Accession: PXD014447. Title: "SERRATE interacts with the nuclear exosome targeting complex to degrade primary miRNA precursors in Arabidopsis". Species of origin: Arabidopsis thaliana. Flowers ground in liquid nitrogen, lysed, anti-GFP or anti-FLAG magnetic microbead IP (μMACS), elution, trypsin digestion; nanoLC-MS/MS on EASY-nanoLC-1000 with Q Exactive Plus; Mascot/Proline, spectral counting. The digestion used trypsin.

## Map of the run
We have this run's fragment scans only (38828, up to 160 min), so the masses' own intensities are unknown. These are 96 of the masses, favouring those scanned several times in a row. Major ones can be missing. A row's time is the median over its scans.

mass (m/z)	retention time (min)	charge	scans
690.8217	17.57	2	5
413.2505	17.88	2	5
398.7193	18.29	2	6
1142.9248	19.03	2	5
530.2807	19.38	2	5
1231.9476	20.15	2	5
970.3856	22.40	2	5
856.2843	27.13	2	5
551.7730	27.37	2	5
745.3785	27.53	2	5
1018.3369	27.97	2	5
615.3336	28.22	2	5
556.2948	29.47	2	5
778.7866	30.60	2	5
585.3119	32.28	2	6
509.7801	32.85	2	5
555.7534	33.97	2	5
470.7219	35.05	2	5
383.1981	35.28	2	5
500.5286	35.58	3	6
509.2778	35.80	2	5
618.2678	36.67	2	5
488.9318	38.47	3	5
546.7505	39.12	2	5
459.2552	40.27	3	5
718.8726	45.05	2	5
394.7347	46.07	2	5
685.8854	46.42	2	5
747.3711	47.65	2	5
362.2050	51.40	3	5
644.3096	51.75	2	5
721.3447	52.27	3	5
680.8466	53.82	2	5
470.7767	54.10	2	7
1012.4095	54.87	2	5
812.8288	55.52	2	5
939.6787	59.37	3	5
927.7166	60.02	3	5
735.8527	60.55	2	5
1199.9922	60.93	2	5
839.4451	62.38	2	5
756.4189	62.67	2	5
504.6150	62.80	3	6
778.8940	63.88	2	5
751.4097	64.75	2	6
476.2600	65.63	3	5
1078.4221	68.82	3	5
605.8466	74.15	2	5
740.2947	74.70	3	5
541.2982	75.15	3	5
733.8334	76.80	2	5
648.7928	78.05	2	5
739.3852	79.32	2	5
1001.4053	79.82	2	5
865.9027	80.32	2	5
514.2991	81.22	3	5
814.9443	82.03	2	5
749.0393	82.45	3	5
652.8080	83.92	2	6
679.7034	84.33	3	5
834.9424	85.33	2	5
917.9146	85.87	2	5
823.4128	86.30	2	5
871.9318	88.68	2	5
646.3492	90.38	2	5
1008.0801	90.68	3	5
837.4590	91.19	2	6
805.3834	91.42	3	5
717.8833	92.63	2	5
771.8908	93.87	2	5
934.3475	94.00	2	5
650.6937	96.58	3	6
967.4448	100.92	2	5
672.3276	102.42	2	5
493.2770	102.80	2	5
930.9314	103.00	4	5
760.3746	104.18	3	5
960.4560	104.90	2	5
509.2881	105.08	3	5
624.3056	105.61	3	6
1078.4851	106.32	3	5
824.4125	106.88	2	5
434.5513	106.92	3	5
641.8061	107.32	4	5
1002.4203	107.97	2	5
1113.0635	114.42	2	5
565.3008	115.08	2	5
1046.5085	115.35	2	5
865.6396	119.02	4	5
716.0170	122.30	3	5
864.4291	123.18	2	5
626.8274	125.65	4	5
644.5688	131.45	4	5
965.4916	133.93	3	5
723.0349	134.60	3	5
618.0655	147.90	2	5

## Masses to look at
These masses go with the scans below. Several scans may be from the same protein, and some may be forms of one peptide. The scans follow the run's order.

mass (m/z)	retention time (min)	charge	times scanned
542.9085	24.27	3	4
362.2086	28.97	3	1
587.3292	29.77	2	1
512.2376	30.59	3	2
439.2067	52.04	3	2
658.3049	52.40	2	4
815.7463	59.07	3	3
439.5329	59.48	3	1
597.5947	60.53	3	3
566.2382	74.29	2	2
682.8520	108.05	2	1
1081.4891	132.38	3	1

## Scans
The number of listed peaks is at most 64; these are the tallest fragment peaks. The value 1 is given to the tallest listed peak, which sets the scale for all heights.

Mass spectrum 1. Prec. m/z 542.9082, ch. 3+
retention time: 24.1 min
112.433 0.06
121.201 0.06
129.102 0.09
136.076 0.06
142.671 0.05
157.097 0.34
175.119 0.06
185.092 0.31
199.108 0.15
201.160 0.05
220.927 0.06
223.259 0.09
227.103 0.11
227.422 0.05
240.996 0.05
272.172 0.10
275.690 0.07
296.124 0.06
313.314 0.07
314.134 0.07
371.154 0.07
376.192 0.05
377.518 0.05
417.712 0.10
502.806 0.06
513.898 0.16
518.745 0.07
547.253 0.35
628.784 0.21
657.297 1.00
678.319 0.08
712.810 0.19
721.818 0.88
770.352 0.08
Match: SPEGYGSDRSSQSGGR (secure)
Protein: DEAD-box ATP-dependent RNA helicase 53, mitochondrial (RH53, Q9LUW5)
Identified fragments:
ion	m/z
immonium Y	136.076
a2	157.097
y1	175.119
b2	185.092
int PE-CO	199.108
int PE	227.103
b3-H2O	296.124
b3	314.134
b4	371.154
y4	376.192
y8^2	417.712
y15^3	513.898
y10^2	518.745
y11^2	547.253
y12^2	628.784
y13^2	657.297
y7	678.319
y14-H2O^2	712.810
y14^2	721.818
y15^2	770.352

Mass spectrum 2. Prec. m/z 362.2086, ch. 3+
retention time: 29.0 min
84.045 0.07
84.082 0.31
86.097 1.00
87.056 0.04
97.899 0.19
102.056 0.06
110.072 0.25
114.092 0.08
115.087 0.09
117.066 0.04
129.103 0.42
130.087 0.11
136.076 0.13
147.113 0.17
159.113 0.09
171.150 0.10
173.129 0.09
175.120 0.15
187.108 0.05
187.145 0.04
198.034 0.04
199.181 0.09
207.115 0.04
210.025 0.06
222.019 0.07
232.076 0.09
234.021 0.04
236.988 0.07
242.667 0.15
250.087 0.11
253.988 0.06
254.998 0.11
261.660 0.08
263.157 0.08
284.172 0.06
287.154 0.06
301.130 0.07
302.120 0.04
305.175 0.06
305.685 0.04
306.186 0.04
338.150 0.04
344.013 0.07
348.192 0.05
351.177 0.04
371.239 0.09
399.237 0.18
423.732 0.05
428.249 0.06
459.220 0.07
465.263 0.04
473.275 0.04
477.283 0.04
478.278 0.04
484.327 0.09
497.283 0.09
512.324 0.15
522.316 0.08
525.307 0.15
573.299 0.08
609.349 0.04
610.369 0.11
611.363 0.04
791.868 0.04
Match: IRELPQNSK (probable)
Protein: WD-40 repeat-containing protein MSI4 (MSI4, O22607) (or a close relative)
Identified fragments:
ion	m/z
immonium E-H2O	84.045
immonium K-NH3	84.082
immonium L/I	86.097
immonium N	87.056
immonium E	102.056
y1-H2O	129.103
y1-NH3	130.087
y1	147.113
y5^2	287.154
y3	348.192
a3	371.239
b3	399.237
y4-NH3	459.220
a4	484.327
b4	512.324
y5	573.299

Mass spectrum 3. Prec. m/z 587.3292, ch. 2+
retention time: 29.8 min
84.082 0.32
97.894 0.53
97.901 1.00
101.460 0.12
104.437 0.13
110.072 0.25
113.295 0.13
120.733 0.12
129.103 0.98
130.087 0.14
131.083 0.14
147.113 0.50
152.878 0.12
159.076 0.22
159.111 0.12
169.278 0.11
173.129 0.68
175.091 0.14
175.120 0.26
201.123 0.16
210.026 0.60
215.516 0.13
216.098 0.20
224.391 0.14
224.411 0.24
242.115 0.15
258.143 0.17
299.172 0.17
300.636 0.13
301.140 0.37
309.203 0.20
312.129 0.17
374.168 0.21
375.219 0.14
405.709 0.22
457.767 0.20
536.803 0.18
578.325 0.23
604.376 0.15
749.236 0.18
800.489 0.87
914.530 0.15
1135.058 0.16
Match: TGTNPVTKVEK (secure)
Protein: WD-40 repeat-containing protein MSI4 (MSI4, O22607)
Identified fragments:
ion	m/z
immonium K-NH3	84.082
y1-H2O	129.103
y1-NH3	130.087
a2	131.083
y1	147.113
b2	159.076
b3-H2O	242.115
y2-H2O	258.143
b4	374.168
y3	375.219
y8^2	457.767
y10^2	536.803
p-H2O^2	578.325
y5	604.376
y7	800.489
y8	914.530

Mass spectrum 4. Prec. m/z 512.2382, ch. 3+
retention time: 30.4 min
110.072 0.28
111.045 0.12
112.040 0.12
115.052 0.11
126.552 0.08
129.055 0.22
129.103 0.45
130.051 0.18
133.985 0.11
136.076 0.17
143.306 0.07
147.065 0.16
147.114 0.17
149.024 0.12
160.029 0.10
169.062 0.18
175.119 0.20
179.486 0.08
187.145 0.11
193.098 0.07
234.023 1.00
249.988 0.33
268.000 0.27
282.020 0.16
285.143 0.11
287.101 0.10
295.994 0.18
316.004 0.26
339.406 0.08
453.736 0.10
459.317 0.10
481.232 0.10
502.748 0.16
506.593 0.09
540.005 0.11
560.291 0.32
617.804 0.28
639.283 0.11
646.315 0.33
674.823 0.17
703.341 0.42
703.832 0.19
Match: (ac)-SGGGDVNMSGGDRRK (secure)
Protein: Cold shock domain-containing protein 4 (CSP4, Q38896)
Identified fragments:
ion	m/z
y1-H2O	129.103
b1	130.051
y1	147.114
b2-H2O	169.062
int GGGD	287.101
y8^2	453.736
y3	459.317
y10^2	560.291
y11^2	617.804
y12^2	646.315
y13^2	674.823
y14^2	703.341

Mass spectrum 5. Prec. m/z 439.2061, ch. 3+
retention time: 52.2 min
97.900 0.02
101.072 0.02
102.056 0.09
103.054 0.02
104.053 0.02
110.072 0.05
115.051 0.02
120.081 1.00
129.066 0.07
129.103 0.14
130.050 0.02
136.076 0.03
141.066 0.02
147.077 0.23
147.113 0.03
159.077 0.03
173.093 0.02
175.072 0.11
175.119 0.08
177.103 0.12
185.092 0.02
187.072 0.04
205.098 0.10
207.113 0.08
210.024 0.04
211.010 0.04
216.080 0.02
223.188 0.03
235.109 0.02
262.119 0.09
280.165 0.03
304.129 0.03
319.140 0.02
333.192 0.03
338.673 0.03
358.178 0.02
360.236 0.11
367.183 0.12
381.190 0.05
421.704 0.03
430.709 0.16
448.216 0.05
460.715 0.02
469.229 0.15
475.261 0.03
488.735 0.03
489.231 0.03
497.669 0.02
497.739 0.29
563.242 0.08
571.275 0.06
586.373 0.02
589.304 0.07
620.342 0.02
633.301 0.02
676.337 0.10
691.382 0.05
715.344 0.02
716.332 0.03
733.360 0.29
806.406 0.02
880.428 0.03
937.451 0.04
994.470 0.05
Match: SSFGGFGSNDGKR (secure)
Protein: DEAD-box ATP-dependent RNA helicase 53, mitochondrial (RH53, Q9LUW5) (or a close relative)
Identified fragments:
ion	m/z
int GG	115.051
immonium F	120.081
a2	147.077
b2	175.072
y1	175.119
int FG-CO	177.103
int FG	205.098
int SF-CO	207.113
int SF	235.109
int FGG	262.119
b3-H2O	304.129
int GGFG	319.140
y6^2	338.673
y7-H2O^2	358.178
y3	360.236
y7^2	367.183
y9-NH3^2	460.715
y9^2	469.229
y4	475.261
y10-H2O^2	488.735
y10-NH3^2	489.231
y10^2	497.739
y11^2	571.275
y5	589.304
y6	676.337
y7-H2O	715.344
y7-NH3	716.332
y7	733.360
y8	880.428
y9	937.451
y10	994.470

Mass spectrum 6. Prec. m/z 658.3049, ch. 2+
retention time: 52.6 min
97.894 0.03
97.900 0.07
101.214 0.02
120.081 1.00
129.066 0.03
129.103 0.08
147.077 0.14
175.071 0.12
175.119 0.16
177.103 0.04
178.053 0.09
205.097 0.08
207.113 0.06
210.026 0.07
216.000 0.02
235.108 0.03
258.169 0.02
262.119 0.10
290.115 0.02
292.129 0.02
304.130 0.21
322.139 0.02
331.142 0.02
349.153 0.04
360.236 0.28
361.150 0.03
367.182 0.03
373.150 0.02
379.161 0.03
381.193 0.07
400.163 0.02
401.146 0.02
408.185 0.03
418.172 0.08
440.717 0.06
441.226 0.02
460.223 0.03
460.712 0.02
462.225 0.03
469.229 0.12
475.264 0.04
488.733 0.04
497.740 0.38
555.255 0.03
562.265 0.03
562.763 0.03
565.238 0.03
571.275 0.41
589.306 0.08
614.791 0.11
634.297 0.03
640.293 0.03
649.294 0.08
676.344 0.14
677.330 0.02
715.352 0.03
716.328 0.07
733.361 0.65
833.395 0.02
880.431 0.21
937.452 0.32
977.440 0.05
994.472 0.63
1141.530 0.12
The same neutral mass as scan 5, in a different charge state and at about the same time. Recurring here: that scan's y7, y7^2, y8, y9, y9^2, y10, y10^2 and y11^2.
Match: SSFGGFGSNDGKR (secure)
Protein: DEAD-box ATP-dependent RNA helicase 53, mitochondrial (RH53, Q9LUW5) (or a close relative)
Identified fragments:
ion	m/z
immonium F	120.081
a2	147.077
b2	175.071
y1	175.119
int FG-CO	177.103
int FG	205.097
int SF-CO	207.113
int SF	235.108
int FGG	262.119
int SFG	292.129
b3-H2O	304.130
b3	322.139
int SFGG	349.153
y3	360.236
b4-H2O	361.150
y7^2	367.182
b4	379.161
b5-H2O	418.172
y8^2	440.717
y9-H2O^2	460.223
y9-NH3^2	460.712
y9^2	469.229
y4	475.264
y10-H2O^2	488.733
y10^2	497.740
y11-H2O^2	562.265
y11-NH3^2	562.763
b6-H2O	565.238
y11^2	571.275
y5	589.306
y12^2	614.791
y6	676.344
y7-H2O	715.352
y7-NH3	716.328
y7	733.361
y8	880.431
y9	937.452
y10-NH3	977.440
y10	994.472

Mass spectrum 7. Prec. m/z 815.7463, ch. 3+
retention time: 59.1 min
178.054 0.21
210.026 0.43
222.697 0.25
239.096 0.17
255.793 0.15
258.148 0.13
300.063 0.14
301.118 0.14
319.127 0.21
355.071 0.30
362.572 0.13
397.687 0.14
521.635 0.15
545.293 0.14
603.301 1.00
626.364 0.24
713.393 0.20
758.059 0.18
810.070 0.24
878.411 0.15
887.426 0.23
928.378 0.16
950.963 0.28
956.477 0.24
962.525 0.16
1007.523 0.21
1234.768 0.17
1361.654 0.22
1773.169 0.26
Match: SSGSIIKQTGEGTDKNESPTVGPR (probable)
Protein: WD-40 repeat-containing protein MSI4 (MSI4, O22607)
Identified fragments:
ion	m/z
b4-H2O	301.118
b4	319.127
b6	545.293
y6	626.364
y7	713.393
p-NH3^3	810.070
y17-NH3^2	878.411
y18^2	950.963
y9	956.477
y19^2	1007.523
b14	1361.654

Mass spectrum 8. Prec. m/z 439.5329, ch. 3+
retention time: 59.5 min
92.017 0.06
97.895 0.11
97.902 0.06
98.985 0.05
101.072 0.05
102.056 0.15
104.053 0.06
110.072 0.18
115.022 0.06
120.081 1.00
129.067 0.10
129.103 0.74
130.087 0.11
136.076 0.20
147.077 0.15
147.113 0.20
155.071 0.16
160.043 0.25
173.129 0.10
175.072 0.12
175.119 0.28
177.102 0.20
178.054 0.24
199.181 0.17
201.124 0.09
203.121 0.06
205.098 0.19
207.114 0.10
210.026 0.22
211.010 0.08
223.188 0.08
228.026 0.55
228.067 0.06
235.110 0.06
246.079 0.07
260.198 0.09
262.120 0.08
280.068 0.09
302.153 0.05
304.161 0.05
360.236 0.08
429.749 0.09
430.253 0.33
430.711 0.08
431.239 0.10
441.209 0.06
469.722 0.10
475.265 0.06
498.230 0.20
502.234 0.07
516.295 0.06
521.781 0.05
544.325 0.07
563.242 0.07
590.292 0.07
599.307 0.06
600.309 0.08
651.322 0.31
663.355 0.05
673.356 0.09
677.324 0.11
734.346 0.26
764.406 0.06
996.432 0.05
Compared with scan 5, the neutral mass is about 0.98 Da heavier. Recurring here: that scan's b2, y1, y3 and y4. Shifted by that mass, divided by the ion's charge: that scan's y5 to 590.292, y6 to 677.324, y7 to 734.346, y9^2 to 469.722, y10^2 to 498.230.
Match: SSFGGFGSN(deam)DGKR (secure)
Protein: DEAD-box ATP-dependent RNA helicase 53, mitochondrial (RH53, Q9LUW5) (or a close relative)
Identified fragments:
ion	m/z
immonium F	120.081
a2	147.077
b2	175.072
y1	175.119
int FGG	262.120
y3	360.236
y8^2	441.209
y9^2	469.722
y4	475.265
y10^2	498.230
y5	590.292
y6	677.324
y7	734.346

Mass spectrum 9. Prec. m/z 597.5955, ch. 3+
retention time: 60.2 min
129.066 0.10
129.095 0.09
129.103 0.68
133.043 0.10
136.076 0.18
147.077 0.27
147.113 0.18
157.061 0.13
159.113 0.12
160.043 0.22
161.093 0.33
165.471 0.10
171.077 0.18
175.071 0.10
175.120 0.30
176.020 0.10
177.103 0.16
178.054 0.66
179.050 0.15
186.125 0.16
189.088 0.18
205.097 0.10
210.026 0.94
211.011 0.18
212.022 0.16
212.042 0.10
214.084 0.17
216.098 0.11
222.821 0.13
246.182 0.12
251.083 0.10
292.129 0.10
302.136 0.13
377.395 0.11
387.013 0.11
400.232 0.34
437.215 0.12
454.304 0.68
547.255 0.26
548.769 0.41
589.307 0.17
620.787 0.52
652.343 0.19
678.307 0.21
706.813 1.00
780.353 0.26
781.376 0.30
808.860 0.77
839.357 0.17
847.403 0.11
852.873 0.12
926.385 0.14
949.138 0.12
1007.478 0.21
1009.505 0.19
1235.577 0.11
Match: SSGFGDFGSDRSSQSGGR (probable)
Protein: DEAD-box ATP-dependent RNA helicase 53, mitochondrial (RH53, Q9LUW5)
Identified fragments:
ion	m/z
a2	147.077
b2-H2O	157.061
b2	175.071
y1	175.120
b3-H2O	214.084
int SGF	292.129
y11^2	547.255
y12^2	620.787
y14^2	706.813
y15^2	780.353
y16^2	808.860

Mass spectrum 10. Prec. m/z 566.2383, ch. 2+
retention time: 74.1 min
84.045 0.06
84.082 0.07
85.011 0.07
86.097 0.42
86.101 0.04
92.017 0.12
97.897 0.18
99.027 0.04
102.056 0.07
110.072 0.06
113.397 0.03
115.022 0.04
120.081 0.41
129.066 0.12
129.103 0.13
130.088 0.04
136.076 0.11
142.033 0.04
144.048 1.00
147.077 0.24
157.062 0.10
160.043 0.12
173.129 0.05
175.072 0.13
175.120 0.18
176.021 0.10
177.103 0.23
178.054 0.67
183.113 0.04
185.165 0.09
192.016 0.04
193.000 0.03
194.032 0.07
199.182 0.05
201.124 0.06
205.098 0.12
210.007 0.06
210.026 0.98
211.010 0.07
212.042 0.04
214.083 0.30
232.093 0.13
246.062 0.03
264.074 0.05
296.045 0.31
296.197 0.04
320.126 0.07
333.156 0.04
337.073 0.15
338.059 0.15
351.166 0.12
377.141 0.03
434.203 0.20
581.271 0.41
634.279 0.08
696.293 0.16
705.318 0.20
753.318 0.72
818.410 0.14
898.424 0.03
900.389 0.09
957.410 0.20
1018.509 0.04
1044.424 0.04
Match: SSGFGDFGSDR (secure)
Protein: DEAD-box ATP-dependent RNA helicase 53, mitochondrial (RH53, Q9LUW5)
Identified fragments:
ion	m/z
immonium F	120.081
a2	147.077
b2-H2O	157.062
b2	175.072
y1	175.120
b3-H2O	214.083
b3	232.093
int FGD	320.126
y4	434.203
y5	581.271
y6	696.293
y7	753.318
y8	900.389
y9	957.410

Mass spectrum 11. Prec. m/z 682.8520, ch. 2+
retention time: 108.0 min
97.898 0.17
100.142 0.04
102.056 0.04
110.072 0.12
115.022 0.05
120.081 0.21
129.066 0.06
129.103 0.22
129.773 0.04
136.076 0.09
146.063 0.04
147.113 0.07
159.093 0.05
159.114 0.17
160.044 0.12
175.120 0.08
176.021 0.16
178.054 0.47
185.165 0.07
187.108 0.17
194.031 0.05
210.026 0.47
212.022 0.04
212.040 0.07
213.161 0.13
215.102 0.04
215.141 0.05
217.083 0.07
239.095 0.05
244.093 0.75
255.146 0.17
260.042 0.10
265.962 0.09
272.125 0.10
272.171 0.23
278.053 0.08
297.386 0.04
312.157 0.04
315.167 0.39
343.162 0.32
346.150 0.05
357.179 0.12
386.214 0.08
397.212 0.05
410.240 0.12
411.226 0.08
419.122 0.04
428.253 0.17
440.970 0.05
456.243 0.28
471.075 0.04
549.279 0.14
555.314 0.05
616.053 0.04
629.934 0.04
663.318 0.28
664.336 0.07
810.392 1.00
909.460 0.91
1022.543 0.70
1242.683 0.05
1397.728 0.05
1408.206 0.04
Match: AGDVLVFNYNPR (secure)
Protein: Basic blue protein (ARPN, Q8LG89)
Identified fragments:
ion	m/z
immonium F	120.081
b2	129.066
immonium Y	136.076
y1	175.120
int VL-CO	185.165
int DV-CO	187.108
int VL	213.161
int DV	215.102
b3	244.093
y2-NH3	255.146
int GDV	272.125
y2	272.171
a4	315.167
b4	343.162
y3	386.214
a5	428.253
b5	456.243
y4	549.279
b6	555.314
y5	663.318
y6	810.392
y7	909.460
y8	1022.543

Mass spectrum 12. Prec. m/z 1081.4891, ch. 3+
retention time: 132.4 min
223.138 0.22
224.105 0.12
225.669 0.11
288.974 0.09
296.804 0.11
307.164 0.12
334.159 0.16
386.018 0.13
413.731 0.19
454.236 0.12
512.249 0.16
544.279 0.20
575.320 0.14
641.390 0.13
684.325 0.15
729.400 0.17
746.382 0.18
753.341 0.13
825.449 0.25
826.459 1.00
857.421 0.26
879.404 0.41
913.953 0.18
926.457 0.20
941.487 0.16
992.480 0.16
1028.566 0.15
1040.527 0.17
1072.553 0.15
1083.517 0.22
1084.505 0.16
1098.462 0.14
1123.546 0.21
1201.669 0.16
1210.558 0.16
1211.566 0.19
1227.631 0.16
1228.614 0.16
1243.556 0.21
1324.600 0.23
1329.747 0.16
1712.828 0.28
Match: SNDGGSARGPAIC(cam)SSEEELNSMIYSYQYR at M+1 (probable)
Protein: Proton pump-interactor 1 (PPI1, O23144)
Identified fragments:
ion	m/z
y6	879.404
y7	992.480
b12	1083.517
y8	1123.546
y9	1210.558
y9 13C	1211.566
b13	1243.556
y10	1324.600

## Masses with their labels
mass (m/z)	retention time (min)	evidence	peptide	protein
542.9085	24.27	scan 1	SPEGYGSDRSSQSGGR	RH53
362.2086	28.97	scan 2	IRELPQNSK	MSI4 (or a close relative)
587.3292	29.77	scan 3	TGTNPVTKVEK	MSI4
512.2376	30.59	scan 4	(ac)-SGGGDVNMSGGDRRK	CSP4
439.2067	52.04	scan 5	SSFGGFGSNDGKR	RH53 (or a close relative)
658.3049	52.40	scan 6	SSFGGFGSNDGKR	RH53 (or a close relative)
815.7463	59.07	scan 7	SSGSIIKQTGEGTDKNESPTVGPR	MSI4
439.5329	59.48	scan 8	SSFGGFGSN(deam)DGKR	RH53 (or a close relative)
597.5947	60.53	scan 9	SSGFGDFGSDRSSQSGGR	RH53
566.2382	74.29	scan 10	SSGFGDFGSDR	RH53
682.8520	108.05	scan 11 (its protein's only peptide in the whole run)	AGDVLVFNYNPR	ARPN (rests on one peptide)
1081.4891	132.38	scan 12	SNDGGSARGPAIC(cam)SSEEELNSMIYSYQYR at M+1	PPI1

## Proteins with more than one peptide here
- Scans 1, 5, 6, 8, 9 and 10: 4 peptides of DEAD-box ATP-dependent RNA helicase 53, mitochondrial (RH53, Q9LUW5). These scans cover residues 553-568 and 584-614 of its 616 residues. 1 of the peptides could also come from a close relative.
- Scans 2, 3 and 7: 3 peptides of WD-40 repeat-containing protein MSI4 (MSI4, O22607). These scans cover residues 170-178, 262-285 and 324-334 of its 507 residues. 1 of the peptides could also come from a close relative.